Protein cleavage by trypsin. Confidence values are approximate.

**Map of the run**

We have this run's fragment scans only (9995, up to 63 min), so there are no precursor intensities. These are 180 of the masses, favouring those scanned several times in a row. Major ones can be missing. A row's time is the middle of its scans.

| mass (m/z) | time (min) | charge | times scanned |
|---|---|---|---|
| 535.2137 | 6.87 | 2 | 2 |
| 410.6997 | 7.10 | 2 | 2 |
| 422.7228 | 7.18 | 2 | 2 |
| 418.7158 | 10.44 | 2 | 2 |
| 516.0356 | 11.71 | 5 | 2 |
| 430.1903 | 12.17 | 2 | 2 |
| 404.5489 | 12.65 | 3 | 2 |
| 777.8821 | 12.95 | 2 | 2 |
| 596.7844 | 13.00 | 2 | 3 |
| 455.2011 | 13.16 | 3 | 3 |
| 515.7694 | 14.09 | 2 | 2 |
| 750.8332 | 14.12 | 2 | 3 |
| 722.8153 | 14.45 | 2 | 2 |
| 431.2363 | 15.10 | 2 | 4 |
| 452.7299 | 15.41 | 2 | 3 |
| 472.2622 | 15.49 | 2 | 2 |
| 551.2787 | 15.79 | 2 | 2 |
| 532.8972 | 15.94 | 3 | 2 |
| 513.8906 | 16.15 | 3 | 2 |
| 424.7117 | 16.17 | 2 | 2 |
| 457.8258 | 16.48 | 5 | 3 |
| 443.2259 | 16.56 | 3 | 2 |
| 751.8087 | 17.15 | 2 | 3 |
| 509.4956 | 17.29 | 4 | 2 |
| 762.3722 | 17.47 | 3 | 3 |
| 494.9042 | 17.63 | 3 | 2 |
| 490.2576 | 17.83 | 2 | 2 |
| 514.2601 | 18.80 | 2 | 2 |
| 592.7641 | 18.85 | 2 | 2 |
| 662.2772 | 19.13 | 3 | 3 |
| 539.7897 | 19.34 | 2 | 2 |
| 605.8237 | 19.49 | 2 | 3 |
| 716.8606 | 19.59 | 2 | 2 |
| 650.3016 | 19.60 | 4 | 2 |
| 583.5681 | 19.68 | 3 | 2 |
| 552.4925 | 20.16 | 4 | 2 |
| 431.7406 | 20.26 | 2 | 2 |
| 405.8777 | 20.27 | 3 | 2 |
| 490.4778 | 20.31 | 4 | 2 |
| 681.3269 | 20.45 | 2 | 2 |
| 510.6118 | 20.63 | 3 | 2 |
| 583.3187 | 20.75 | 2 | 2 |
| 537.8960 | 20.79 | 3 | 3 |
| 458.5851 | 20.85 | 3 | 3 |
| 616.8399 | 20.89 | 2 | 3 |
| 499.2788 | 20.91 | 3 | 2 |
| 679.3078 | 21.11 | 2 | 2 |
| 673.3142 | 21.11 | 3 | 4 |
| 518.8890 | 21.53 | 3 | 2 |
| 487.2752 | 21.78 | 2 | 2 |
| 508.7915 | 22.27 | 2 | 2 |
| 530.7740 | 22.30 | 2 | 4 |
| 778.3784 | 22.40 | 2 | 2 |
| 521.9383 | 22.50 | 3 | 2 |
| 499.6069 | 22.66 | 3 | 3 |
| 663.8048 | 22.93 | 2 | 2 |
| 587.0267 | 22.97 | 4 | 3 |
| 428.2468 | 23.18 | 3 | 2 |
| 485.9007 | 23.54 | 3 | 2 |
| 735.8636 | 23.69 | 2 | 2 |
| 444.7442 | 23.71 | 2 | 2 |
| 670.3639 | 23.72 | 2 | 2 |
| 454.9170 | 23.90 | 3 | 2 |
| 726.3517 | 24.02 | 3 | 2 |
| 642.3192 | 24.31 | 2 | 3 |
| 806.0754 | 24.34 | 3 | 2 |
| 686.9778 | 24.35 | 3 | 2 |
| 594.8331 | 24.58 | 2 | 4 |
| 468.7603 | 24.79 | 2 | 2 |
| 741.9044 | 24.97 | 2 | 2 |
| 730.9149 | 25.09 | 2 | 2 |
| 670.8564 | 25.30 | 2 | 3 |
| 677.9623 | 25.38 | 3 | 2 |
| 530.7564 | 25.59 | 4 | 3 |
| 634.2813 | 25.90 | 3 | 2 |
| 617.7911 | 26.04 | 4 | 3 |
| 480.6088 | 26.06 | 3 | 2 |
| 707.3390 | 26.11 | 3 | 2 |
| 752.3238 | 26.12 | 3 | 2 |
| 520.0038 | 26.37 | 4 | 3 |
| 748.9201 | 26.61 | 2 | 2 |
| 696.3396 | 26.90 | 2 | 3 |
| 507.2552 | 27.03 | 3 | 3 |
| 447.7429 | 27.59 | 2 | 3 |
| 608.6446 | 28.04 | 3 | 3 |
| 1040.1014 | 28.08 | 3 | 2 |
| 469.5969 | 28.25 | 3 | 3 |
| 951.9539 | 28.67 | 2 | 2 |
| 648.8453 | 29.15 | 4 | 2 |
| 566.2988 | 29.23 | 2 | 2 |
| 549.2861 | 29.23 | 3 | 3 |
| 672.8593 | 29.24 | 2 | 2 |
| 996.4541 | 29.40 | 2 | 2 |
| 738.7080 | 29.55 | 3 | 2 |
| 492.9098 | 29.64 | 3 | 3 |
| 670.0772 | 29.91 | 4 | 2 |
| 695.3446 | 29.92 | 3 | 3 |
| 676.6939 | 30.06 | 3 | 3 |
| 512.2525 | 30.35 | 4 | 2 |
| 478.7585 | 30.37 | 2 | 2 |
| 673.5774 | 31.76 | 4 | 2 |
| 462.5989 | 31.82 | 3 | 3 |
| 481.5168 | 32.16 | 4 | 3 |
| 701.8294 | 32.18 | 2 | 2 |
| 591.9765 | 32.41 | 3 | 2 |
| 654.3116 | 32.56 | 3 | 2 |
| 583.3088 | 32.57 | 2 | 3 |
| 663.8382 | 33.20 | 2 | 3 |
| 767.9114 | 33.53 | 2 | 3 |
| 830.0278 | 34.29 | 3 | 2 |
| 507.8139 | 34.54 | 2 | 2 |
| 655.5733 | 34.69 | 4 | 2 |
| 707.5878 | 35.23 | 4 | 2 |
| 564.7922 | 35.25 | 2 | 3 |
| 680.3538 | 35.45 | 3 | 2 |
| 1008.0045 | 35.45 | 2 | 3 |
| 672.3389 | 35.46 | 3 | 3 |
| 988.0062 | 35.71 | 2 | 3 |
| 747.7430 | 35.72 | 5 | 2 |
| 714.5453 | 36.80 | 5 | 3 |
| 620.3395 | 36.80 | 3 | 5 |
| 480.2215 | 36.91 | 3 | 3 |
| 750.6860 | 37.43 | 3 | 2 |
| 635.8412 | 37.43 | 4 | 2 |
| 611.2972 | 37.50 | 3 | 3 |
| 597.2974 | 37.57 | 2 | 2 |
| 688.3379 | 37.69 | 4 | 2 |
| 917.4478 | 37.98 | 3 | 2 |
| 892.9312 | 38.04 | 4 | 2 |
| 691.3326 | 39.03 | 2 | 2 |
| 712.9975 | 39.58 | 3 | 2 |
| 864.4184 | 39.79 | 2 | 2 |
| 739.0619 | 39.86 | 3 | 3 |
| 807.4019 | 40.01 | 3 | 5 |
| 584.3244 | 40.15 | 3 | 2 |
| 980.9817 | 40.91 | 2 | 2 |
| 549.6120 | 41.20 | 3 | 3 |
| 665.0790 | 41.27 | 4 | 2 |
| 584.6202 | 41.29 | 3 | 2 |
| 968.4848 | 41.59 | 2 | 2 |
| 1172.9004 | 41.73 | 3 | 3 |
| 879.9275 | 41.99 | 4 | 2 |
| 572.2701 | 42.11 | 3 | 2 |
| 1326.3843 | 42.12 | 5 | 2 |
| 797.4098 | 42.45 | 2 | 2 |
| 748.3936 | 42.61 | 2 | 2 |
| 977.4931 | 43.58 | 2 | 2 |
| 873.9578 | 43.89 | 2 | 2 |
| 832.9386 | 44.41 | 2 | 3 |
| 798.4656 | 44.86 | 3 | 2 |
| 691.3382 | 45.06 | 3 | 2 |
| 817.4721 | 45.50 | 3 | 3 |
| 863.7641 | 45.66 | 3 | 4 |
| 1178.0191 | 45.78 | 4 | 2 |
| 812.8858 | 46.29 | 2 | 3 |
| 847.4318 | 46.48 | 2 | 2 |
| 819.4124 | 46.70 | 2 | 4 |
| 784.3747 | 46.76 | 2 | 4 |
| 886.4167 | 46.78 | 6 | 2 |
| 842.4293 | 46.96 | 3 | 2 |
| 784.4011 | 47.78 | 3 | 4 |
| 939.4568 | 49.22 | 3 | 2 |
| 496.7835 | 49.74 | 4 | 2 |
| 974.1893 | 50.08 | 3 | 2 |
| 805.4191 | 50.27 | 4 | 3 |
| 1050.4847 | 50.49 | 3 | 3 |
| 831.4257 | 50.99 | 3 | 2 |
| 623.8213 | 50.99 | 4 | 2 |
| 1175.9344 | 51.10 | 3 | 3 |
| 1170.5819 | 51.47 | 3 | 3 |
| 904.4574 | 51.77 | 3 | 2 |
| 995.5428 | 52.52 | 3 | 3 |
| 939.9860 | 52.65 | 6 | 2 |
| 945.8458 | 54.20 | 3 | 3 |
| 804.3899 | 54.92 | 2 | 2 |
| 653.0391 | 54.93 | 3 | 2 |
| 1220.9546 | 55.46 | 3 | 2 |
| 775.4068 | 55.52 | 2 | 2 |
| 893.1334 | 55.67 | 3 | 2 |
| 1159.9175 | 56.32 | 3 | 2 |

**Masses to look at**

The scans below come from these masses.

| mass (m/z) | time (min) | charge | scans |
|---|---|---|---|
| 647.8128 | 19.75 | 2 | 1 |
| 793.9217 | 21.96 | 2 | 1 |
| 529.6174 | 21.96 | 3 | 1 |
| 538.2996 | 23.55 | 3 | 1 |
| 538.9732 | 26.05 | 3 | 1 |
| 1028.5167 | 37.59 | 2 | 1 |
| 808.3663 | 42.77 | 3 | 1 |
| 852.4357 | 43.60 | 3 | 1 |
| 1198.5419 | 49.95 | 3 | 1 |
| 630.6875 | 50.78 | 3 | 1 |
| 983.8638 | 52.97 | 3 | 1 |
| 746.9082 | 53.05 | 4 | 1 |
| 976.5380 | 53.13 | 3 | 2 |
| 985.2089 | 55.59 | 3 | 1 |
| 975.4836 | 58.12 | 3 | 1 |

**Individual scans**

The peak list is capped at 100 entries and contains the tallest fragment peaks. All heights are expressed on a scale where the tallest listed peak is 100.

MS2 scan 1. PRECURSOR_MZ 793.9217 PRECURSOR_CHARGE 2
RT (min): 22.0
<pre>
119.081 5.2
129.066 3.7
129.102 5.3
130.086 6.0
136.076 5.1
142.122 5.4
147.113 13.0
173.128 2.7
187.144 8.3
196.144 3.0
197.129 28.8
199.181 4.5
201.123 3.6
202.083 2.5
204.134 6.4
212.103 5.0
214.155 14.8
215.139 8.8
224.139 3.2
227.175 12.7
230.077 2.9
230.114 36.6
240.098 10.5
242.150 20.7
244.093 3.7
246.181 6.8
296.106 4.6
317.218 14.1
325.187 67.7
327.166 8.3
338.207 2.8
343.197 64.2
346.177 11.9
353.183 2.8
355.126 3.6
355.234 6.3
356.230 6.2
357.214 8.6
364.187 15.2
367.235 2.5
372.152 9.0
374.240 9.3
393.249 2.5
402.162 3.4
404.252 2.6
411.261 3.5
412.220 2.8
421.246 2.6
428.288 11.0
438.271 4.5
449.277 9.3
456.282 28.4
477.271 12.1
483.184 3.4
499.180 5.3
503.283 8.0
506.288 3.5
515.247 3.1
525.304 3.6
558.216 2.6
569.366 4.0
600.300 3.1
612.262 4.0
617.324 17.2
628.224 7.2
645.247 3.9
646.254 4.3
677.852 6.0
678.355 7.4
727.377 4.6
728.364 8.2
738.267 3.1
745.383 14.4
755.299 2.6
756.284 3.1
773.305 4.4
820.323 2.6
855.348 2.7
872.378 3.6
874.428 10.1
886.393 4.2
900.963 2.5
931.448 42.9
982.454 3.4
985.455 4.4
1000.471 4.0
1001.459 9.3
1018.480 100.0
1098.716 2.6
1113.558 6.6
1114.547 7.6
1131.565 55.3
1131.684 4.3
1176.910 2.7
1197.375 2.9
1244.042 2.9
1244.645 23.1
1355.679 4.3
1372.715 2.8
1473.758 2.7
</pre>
Peptide: ITQLLSGEQNEQVK, firm, 99%
Matched peaks: 147.113 (y1), 246.181 (y2), 374.240 (y3), 503.283 (y4), 617.324 (y5), 745.383 (y6), 874.428 (y7), 931.448 (y8), 1018.480 (y9), 1131.565 (y10), 1244.645 (y11), 1372.715 (y12), 1473.758 (y13), 215.139 (b2), 343.197 (b3), 456.282 (b4), 569.366 (b5), 129.102 (y1-H2O), 130.086 (y1-NH3), 356.230 (y3-H2O), 357.214 (y3-NH3), 600.300 (y5-NH3), 727.377 (y6-H2O), 728.364 (y6-NH3), 1000.471 (y9-H2O), 1001.459 (y9-NH3), 1113.558 (y10-H2O), 1114.547 (y10-NH3), 1355.679 (y12-NH3), 677.852 (y12-H2O²⁺), 197.129 (b2-H2O), 325.187 (b3-H2O), 438.271 (b4-H2O), 187.144 (a2), 428.288 (a4), 173.128 (internal LS-CO), 199.181 (internal LL-CO), 201.123 (internal LS), 212.103 (internal TQ-H2O), 214.155 (internal QL-CO), 227.175 (internal LL), 230.114 (internal TQ), 242.150 (internal QL), 244.093 (internal NE), 355.234 (internal QLL), 372.152 (internal EQN), 402.162 (internal SGEQ), 678.355 (y12-H2O²⁺ M+1)

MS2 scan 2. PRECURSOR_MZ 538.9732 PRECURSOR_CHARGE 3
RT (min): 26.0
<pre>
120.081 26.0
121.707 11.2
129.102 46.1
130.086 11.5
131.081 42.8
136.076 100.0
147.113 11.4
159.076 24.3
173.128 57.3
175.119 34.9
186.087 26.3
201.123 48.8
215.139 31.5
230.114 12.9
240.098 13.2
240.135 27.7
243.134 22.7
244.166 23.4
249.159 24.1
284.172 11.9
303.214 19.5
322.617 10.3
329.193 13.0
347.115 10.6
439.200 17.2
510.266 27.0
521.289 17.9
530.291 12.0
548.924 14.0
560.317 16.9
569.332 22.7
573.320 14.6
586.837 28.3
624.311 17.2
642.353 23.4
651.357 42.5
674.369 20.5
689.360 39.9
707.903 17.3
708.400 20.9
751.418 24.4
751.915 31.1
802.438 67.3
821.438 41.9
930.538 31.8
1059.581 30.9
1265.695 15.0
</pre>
Peptide: LSLEIEKLEQEKR, firm, 99%
Matched peaks: 175.119 (y1), 303.214 (y2), 560.317 (y4), 689.360 (y5), 802.438 (y6), 930.538 (y7), 1059.581 (y8), 530.291 (y8²⁺), 586.837 (y9²⁺), 651.357 (y10²⁺), 707.903 (y11²⁺), 751.418 (y12²⁺), 201.123 (b2), 521.289 (y8-H2O²⁺), 642.353 (y10-H2O²⁺), 173.128 (a2), 215.139 (internal LE-CO), 243.134 (internal LE), 708.400 (y11²⁺ M+1), 751.915 (y12²⁺ M+1)

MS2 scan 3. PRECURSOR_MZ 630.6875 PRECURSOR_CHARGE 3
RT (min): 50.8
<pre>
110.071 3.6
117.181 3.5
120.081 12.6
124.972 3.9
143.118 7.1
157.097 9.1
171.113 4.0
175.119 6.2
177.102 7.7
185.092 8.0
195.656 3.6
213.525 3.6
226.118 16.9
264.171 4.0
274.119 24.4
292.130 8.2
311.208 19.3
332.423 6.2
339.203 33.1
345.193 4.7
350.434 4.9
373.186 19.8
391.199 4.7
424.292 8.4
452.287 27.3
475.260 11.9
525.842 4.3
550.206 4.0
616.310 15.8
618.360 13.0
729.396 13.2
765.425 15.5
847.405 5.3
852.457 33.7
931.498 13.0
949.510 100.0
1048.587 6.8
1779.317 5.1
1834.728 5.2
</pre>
Peptide: [+57.0215]-FSVPAGILVPSFGTLTAR, fair, 75%
Matched peaks: 175.119 (y1), 618.360 (y6), 765.425 (y7), 852.457 (y8), 949.510 (y9), 475.260 (y9²⁺), 1048.587 (y10), 292.130 (b2), 391.199 (b3), 616.310 (b6), 729.396 (b7), 931.498 (y9-H2O), 274.119 (b2-H2O), 373.186 (b3-H2O), 177.102 (a1), 143.118 (internal GI-CO), 157.097 (internal PS-CO), 171.113 (internal GI), 185.092 (internal PS), 226.118 (internal PAG), 339.203 (internal PAGI), 452.287 (internal PAGIL), 120.081 (imm(F))

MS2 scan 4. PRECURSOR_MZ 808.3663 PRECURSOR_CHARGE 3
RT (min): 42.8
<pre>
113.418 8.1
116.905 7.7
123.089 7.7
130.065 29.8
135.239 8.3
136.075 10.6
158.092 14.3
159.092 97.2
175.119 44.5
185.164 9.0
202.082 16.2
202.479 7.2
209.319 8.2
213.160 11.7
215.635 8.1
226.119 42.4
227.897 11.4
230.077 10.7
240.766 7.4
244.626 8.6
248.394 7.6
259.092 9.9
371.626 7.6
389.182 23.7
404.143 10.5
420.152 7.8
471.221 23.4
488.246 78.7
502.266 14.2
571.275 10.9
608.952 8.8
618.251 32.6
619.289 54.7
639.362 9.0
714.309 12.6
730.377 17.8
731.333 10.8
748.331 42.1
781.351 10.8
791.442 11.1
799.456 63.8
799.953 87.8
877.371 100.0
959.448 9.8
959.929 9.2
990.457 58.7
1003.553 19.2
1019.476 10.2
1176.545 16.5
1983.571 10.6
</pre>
Peptide: GD[+57.0215]PQYLLDSNSWIEEMPSER, tentative, 50%; [+57.0215]-GDPQYLLDSNSWIEEMPSER, speculative, 20%
Matched peaks (best match): 175.119 (y1), 488.246 (y4), 244.626 (y4²⁺), 619.289 (y5), 748.331 (y6), 877.371 (y7), 990.457 (y8), 1176.545 (y9), 230.077 (b2), 618.251 (b5), 731.333 (b6), 959.448 (b8), 158.092 (y1-NH3), 471.221 (y4-NH3), 714.309 (b6-NH3), 202.082 (a2), 226.119 (internal PQ), 259.092 (internal EE), 389.182 (internal PQY), 404.143 (internal DSNS), 502.266 (internal PQYL), 730.377 (internal PQYLLD), 136.075 (imm(Y)), 159.092 (imm(W))

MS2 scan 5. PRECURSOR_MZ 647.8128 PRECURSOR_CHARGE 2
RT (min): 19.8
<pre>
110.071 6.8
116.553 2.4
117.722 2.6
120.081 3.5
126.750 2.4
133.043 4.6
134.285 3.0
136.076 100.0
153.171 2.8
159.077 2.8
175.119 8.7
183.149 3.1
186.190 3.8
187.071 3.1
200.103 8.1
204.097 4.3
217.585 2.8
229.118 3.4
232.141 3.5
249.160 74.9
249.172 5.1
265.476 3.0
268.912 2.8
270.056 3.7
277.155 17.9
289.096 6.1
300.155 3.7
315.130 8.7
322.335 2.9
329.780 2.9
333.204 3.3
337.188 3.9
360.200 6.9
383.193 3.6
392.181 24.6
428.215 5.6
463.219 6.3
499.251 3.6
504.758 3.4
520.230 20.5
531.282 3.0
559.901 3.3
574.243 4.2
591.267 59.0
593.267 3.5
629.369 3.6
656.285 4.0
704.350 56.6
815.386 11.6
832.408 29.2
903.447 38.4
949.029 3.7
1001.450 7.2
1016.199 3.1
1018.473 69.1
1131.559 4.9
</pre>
Peptide: YLDAQLAC[+57.0215]QGR, firm, 99%
Matched peaks: 175.119 (y1), 232.141 (y2), 360.200 (y3), 520.230 (y4), 832.408 (y7), 903.447 (y8), 1018.473 (y9), 1131.559 (y10), 277.155 (b2), 392.181 (b3), 463.219 (b4), 815.386 (y7-NH3), 1001.450 (y9-NH3), 249.160 (a2), 159.077 (internal DA-CO), 187.071 (internal DA), 200.103 (internal AQ), 229.118 (internal LD), 289.096 (internal C[+57.0215]Q), 300.155 (internal LDA), 315.130 (internal DAQ), 428.215 (internal LDAQ), 133.043 (imm(C(cam))), 136.076 (imm(Y))

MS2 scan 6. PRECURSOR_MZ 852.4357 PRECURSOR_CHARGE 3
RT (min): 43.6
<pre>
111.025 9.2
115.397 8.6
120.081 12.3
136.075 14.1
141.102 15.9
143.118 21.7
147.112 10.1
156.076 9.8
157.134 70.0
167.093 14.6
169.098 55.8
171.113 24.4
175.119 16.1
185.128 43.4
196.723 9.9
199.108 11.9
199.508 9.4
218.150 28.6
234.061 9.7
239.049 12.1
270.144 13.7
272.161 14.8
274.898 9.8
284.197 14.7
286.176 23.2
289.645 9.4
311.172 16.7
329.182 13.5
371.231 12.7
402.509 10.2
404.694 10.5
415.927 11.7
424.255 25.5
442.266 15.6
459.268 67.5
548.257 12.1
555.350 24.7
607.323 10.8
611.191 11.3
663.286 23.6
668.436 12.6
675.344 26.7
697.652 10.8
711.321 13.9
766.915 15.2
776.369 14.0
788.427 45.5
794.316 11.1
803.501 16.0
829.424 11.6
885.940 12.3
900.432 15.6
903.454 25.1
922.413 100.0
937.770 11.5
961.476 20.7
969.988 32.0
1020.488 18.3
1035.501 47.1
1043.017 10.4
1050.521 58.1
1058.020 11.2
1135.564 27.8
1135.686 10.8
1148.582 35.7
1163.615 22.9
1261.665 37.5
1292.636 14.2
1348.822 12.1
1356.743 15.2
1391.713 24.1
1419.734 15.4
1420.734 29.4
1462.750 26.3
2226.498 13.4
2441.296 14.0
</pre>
Peptide: AITPAYPANH[+57.0215]ADIIFDITDGNLR, fair, 70%
Matched peaks: 175.119 (y1), 459.268 (y4), 675.344 (y6), 788.427 (y7), 903.454 (y8), 1050.521 (y9), 1163.615 (y10), 1391.713 (y12), 1462.750 (y13), 885.940 (y15²⁺), 969.988 (y17²⁺), 1135.564 (y20²⁺), 185.128 (b2), 286.176 (b3), 961.476 (y17-NH3²⁺), 157.134 (a2), 270.144 (internal TPA), 548.257 (internal PANH[+57.0215]A), 663.286 (internal PANH[+57.0215]AD), 120.081 (imm(F)), 136.075 (imm(Y))

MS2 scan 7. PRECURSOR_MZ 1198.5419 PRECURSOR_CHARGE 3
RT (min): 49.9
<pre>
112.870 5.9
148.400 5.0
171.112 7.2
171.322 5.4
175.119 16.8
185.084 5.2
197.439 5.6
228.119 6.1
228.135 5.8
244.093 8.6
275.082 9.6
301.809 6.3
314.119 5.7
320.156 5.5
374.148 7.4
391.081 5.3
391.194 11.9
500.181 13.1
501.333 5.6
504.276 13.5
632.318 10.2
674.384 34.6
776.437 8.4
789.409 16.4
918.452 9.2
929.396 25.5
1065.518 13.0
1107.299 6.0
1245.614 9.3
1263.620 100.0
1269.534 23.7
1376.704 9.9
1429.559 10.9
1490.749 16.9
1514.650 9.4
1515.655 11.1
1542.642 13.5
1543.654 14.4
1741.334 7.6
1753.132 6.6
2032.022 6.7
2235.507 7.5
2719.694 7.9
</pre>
Peptide: C[+39.9949]LGGEWSRPQDC[+57.0215]ISTNC[+57.0215]VNLPTFEDAVLTDR, fair, 70%
Matched peaks: 175.119 (y1), 391.194 (y3), 504.276 (y4), 674.384 (y6), 789.409 (y7), 918.452 (y8), 1065.518 (y9), 1263.620 (y11), 632.318 (y11²⁺), 1376.704 (y12), 1490.749 (y13), 314.119 (b3), 500.181 (b5), 929.396 (b8), 1269.534 (b11), 1429.559 (b12), 1542.642 (b13), 1245.614 (y11-H2O), 1514.650 (a13), 171.112 (internal LG), 228.135 (internal NL), 244.093 (internal QD), 275.082 (internal NC[+57.0215]), 374.148 (internal NC[+57.0215]V), 1515.655 (a13 M+1), 1543.654 (b13 M+1)

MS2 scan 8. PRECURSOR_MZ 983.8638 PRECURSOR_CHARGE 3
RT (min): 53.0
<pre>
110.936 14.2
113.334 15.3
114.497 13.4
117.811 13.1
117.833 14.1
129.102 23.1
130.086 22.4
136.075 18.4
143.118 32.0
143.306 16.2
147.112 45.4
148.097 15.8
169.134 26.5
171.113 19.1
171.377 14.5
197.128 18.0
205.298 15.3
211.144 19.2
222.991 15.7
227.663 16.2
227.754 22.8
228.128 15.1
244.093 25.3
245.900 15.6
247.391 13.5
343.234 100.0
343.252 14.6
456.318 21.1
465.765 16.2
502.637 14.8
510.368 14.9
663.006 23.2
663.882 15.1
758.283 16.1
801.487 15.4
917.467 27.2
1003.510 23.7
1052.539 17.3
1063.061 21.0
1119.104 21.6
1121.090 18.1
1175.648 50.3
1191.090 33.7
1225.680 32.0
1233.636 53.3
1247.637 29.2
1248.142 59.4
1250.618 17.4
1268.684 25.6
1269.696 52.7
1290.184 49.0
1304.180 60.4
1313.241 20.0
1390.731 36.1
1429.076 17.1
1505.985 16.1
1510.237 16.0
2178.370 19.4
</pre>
Peptide: AVDQSVLLMRPEAELSAATVYNLLPVK + a sodium ion in place of a proton (+21.982 Da) (site open), tentative, 40%
Matched peaks: 147.112 (y1), 343.234 (y3), 456.318 (y4), 1119.104 (y20²⁺), 1175.648 (y21²⁺), 1268.684 (y23²⁺), 171.113 (b2), 1052.539 (b20²⁺), 1191.090 (b22²⁺), 1247.637 (b23²⁺), 1304.180 (b24²⁺), 129.102 (y1-H2O), 130.086 (y1-NH3), 143.118 (a2), 136.075 (imm(Y)), 1248.142 (b23²⁺ M+1)

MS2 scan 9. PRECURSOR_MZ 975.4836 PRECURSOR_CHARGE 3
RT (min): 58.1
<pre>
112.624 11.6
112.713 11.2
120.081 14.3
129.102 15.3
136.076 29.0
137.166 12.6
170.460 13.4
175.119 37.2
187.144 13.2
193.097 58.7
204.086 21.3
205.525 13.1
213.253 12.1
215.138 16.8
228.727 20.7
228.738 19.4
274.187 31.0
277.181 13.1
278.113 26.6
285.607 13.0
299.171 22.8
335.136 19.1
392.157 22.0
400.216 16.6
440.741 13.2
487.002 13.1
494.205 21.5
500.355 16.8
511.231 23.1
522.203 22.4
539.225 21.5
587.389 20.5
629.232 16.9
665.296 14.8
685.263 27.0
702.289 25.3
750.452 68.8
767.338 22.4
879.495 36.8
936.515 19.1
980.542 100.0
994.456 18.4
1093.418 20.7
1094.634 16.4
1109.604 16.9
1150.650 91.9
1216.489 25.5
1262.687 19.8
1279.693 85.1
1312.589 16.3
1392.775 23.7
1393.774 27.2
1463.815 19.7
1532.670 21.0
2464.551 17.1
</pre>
Peptide: [+57.0215]-YGGGFYSTQDTINAIEGLTEYSLLVR, fair, 70%
Matched peaks: 175.119 (y1), 274.187 (y2), 500.355 (y4), 587.389 (y5), 750.452 (y6), 879.495 (y7), 980.542 (y8), 1150.650 (y10), 1279.693 (y11), 1392.775 (y12), 1463.815 (y13), 278.113 (b2), 335.136 (b3), 392.157 (b4), 539.225 (b5), 702.289 (b6), 1532.670 (b14), 1216.489 (b11-H2O), 193.097 (a1), 511.231 (a5), 187.144 (internal TI-CO), 215.138 (internal TI), 299.171 (internal INA), 400.216 (internal TINA), 120.081 (imm(F)), 136.076 (imm(Y)), 1393.774 (y12 M+1)

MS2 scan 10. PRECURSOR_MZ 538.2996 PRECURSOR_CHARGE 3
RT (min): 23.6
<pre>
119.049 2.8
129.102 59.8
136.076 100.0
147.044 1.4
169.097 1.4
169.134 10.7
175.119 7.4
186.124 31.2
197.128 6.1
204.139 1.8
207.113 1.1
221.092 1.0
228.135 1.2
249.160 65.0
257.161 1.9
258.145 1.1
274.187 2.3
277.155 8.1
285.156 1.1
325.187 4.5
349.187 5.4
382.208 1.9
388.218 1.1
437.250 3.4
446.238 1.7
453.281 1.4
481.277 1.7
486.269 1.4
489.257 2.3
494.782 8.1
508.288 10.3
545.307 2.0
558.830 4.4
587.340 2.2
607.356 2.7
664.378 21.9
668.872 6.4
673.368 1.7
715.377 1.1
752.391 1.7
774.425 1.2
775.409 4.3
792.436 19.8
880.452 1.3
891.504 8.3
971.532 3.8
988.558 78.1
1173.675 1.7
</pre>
Peptide: YIYGKPVQGVAYVR, firm, 99%
Matched peaks: 175.119 (y1), 274.187 (y2), 437.250 (y3), 508.288 (y4), 607.356 (y5), 664.378 (y6), 792.436 (y7), 891.504 (y8), 988.558 (y9), 494.782 (y9²⁺), 558.830 (y10²⁺), 1173.675 (y11), 587.340 (y11²⁺), 668.872 (y12²⁺), 277.155 (b2), 257.161 (y2-NH3), 775.409 (y7-NH3), 971.532 (y9-NH3), 486.269 (y9-NH3²⁺), 249.160 (a2), 169.134 (internal PV-CO), 186.124 (internal GK), 197.128 (internal PV), 221.092 (internal YG), 228.135 (internal VQ), 285.156 (internal VQG), 325.187 (internal PVQ), 349.187 (internal YGK), 382.208 (internal PVQG), 446.238 (internal YGKP), 453.281 (internal KPVQ), 481.277 (internal PVQGV), 136.076 (imm(Y))

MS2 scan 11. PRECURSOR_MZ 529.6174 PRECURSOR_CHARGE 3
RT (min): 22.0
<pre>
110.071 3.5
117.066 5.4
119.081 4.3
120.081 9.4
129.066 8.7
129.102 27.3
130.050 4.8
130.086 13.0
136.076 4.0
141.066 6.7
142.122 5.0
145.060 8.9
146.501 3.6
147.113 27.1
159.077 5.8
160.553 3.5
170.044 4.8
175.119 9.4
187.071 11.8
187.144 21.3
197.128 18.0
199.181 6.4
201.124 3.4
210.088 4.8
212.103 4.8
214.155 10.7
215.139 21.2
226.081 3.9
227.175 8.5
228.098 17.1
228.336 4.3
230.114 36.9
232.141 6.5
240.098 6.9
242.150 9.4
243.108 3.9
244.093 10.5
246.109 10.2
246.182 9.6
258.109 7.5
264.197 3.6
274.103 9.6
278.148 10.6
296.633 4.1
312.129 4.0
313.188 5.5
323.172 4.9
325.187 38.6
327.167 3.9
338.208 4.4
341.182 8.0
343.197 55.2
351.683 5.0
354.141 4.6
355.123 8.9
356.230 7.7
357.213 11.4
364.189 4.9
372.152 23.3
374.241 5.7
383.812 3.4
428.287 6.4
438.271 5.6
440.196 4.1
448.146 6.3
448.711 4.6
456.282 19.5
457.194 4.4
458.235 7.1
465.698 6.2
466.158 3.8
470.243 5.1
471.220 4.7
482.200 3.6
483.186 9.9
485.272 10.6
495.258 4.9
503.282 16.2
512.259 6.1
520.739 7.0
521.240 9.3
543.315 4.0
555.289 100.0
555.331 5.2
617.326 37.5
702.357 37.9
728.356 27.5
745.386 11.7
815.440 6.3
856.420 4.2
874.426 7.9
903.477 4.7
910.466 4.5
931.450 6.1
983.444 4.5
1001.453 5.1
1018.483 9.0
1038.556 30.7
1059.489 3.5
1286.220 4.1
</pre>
Same neutral mass as scan 1, at another charge and at about the same time. The peaks in common include scan 1's y2, y3, y4, y5, y6, y7, y8 and y9.
Peptide: ITQLLSGEQNEQVK, firm, 99%
Matched peaks: 147.113 (y1), 246.182 (y2), 374.241 (y3), 503.282 (y4), 617.326 (y5), 745.386 (y6), 874.426 (y7), 931.450 (y8), 1018.483 (y9), 215.139 (b2), 343.197 (b3), 456.282 (b4), 129.102 (y1-H2O), 130.086 (y1-NH3), 356.230 (y3-H2O), 357.213 (y3-NH3), 485.272 (y4-H2O), 728.356 (y6-NH3), 364.189 (y6-H2O²⁺), 856.420 (y7-H2O), 1001.453 (y9-NH3), 197.128 (b2-H2O), 325.187 (b3-H2O), 438.271 (b4-H2O), 187.144 (a2), 428.287 (a4), 274.103 (internal SGE), 354.141 (internal EQN-H2O), 372.152 (internal EQN), 471.220 (internal NEQV)

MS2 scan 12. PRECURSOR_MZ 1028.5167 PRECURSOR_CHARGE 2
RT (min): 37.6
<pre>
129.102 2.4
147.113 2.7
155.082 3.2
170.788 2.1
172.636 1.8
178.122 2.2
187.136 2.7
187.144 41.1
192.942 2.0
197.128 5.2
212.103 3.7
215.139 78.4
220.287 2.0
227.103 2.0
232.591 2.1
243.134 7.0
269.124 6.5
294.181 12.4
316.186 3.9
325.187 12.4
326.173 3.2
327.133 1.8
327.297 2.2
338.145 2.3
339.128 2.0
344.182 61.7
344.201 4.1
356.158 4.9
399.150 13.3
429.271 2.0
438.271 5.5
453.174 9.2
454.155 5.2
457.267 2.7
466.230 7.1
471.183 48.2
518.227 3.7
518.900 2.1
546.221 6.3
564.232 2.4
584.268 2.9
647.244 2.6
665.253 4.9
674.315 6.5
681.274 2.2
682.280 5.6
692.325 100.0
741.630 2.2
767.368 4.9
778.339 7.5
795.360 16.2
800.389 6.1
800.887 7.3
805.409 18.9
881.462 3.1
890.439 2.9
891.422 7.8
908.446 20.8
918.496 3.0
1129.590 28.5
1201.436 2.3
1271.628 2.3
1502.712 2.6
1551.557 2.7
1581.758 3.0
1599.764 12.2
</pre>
Peptide: TLEIPGNSDPNIIPEGDFK, firm, 99%
Matched peaks: 147.113 (y1), 294.181 (y2), 466.230 (y4), 692.325 (y6), 805.409 (y7), 918.496 (y8), 1129.590 (y10), 1502.712 (y14), 1599.764 (y15), 800.389 (y15²⁺), 215.139 (b2), 344.182 (b3), 457.267 (b4), 129.102 (y1-H2O), 674.315 (y6-H2O), 1581.758 (y15-H2O), 197.128 (b2-H2O), 326.173 (b3-H2O), 187.144 (a2), 316.186 (a3), 429.271 (a4), 155.082 (internal PG), 212.103 (internal PN), 227.103 (internal PE), 243.134 (internal LE), 269.124 (internal PGN), 325.187 (internal PNI), 327.133 (internal DPN), 356.158 (internal PGNS), 399.150 (internal PEGD), 438.271 (internal PNII), 471.183 (internal PGNSD), 546.221 (internal PEGDF), 800.887 (y15²⁺ M+1)

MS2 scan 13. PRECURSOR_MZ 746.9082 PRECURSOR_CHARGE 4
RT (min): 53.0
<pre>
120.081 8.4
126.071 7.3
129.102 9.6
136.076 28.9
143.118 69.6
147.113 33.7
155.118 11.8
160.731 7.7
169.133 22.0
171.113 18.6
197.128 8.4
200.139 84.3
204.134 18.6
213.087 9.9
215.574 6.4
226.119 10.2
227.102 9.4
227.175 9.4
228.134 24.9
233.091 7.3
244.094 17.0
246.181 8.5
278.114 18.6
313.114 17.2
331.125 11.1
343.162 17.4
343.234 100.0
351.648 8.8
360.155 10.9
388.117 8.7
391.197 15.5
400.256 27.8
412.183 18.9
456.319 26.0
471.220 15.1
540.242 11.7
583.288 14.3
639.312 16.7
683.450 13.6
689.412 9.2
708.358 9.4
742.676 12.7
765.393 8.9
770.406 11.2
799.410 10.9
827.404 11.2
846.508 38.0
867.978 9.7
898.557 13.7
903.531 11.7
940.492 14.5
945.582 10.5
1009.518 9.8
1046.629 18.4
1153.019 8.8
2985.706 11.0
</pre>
Peptide: [+57.0215]-AVDQSVLLMRPEAELSAATVYNLLPVK, speculative, 35%
Matched peaks: 147.113 (y1), 246.181 (y2), 343.234 (y3), 456.319 (y4), 683.450 (y6), 846.508 (y7), 945.582 (y8), 1046.629 (y9), 228.134 (b2), 343.162 (b3), 471.220 (b4), 770.406 (b7), 129.102 (y1-H2O), 540.242 (b5-H2O), 639.312 (b6-H2O), 200.139 (a2), 169.133 (internal PV-CO), 197.128 (internal PV), 227.102 (internal PE), 227.175 (internal LL), 244.094 (internal DQ), 278.114 (internal YN), 313.114 (internal DQS-H2O), 331.125 (internal DQS), 391.197 (internal YNL), 136.076 (imm(Y))

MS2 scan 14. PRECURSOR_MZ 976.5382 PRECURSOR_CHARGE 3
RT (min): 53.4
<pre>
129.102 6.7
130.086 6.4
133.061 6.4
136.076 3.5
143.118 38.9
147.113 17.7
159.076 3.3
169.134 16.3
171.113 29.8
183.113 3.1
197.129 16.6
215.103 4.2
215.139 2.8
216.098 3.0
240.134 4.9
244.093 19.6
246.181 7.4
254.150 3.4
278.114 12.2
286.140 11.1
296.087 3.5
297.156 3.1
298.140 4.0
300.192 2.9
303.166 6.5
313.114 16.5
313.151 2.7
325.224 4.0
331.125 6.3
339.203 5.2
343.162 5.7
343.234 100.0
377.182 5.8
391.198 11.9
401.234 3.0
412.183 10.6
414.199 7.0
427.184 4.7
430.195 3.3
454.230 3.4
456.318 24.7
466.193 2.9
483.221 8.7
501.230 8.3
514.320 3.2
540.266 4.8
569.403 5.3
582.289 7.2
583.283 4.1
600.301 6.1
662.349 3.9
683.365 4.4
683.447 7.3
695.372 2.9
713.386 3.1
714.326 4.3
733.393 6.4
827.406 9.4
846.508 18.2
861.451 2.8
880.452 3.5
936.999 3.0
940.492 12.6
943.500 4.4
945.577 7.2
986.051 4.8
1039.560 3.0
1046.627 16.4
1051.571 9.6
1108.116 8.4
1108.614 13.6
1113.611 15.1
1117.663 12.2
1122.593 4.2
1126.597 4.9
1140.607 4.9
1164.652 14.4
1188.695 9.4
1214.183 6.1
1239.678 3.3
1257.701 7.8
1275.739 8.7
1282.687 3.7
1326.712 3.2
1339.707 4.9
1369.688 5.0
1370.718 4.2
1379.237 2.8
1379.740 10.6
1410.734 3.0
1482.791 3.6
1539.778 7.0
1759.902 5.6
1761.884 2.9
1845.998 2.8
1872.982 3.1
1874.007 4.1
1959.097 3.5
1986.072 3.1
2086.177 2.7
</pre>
Peptide: AVDQSVLLMRPEAELSAATVYNLLPVK, firm, 99%
Matched peaks: 147.113 (y1), 246.181 (y2), 343.234 (y3), 456.318 (y4), 569.403 (y5), 683.447 (y6), 846.508 (y7), 945.577 (y8), 1046.627 (y9), 1117.663 (y10), 1188.695 (y11), 1275.739 (y12), 986.051 (y18²⁺), 1051.571 (y19²⁺), 1108.116 (y20²⁺), 1164.652 (y21²⁺), 1214.183 (y22²⁺), 1257.701 (y23²⁺), 1379.237 (y25²⁺), 171.113 (b2), 286.140 (b3), 414.199 (b4), 501.230 (b5), 600.301 (b6), 713.386 (b7), 1113.611 (b10), 1339.707 (b12), 1410.734 (b13), 1539.778 (b14), 129.102 (y1-H2O), 130.086 (y1-NH3), 325.224 (y3-H2O), 483.221 (b5-H2O), 582.289 (b6-H2O), 695.372 (b7-H2O), 940.492 (b9-NH3), 861.451 (b16-H2O²⁺), 143.118 (a2), 159.076 (internal SA), 169.134 (internal PV-CO), 197.129 (internal PV), 215.103 (internal VD), 216.098 (internal QS), 244.093 (internal DQ), 278.114 (internal YN), 298.140 (internal PEA), 300.192 (internal SVL), 313.114 (internal DQS-H2O), 331.125 (internal DQS), 343.162 (internal VDQ), 377.182 (internal VYN), 391.198 (internal YNL), 401.234 (internal LMR), 427.184 (internal PEAE), 430.195 (internal VDQS), 514.320 (internal LLMR), 540.266 (internal PEAEL), 136.076 (imm(Y)), 1108.614 (y20²⁺ M+1)

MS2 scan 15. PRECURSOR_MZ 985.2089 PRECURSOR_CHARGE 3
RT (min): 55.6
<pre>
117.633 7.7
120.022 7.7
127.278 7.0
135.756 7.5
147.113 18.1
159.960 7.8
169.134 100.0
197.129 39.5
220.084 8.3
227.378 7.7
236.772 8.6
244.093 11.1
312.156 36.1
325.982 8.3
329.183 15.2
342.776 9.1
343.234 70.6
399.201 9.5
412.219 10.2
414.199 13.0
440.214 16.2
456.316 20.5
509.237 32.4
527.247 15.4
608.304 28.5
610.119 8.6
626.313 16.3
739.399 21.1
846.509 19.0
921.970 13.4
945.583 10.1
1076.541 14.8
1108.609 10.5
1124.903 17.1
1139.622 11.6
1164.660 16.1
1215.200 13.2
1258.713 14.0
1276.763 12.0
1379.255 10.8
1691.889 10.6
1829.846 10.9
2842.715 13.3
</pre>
Peptide: [+26.0157]-AVDQSVLLMRPEAELSAATVYNLLPVK, tentative, 40%
Matched peaks: 147.113 (y1), 343.234 (y3), 456.316 (y4), 846.509 (y7), 945.583 (y8), 1164.660 (y21²⁺), 1379.255 (y25²⁺), 197.129 (b2), 312.156 (b3), 440.214 (b4), 527.247 (b5), 626.313 (b6), 739.399 (b7), 1139.622 (b10), 1258.713 (y12-NH3), 509.237 (b5-H2O), 608.304 (b6-H2O), 169.134 (a2), 412.219 (a4), 244.093 (internal DQ)

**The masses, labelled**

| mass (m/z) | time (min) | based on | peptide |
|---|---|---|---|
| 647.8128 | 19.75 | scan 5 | YLDAQLAC[+57.0215]QGR |
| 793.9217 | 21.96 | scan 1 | ITQLLSGEQNEQVK |
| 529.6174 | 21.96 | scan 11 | ITQLLSGEQNEQVK |
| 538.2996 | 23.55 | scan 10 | YIYGKPVQGVAYVR |
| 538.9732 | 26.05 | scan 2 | LSLEIEKLEQEKR |
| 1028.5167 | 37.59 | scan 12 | TLEIPGNSDPNIIPEGDFK |
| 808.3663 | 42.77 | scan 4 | GD[+57.0215]PQYLLDSNSWIEEMPSER (uncertain) |
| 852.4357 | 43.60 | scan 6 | AITPAYPANH[+57.0215]ADIIFDITDGNLR (uncertain) |
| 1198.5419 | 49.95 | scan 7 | C[+39.9949]LGGEWSRPQDC[+57.0215]ISTNC[+57.0215]VNLPTFEDAVLTDR (uncertain) |
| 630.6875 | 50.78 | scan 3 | [+57.0215]-FSVPAGILVPSFGTLTAR (uncertain) |
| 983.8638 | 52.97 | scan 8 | AVDQSVLLMRPEAELSAATVYNLLPVK with a sodium ion in place of a proton (+21.982 Da) (unlocalised) (only a guess) |
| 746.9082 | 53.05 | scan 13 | [+57.0215]-AVDQSVLLMRPEAELSAATVYNLLPVK (only a guess) |
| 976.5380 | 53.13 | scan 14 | AVDQSVLLMRPEAELSAATVYNLLPVK |
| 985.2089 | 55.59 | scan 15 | [+26.0157]-AVDQSVLLMRPEAELSAATVYNLLPVK (only a guess) |
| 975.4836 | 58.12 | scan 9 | [+57.0215]-YGGGFYSTQDTINAIEGLTEYSLLVR (uncertain) |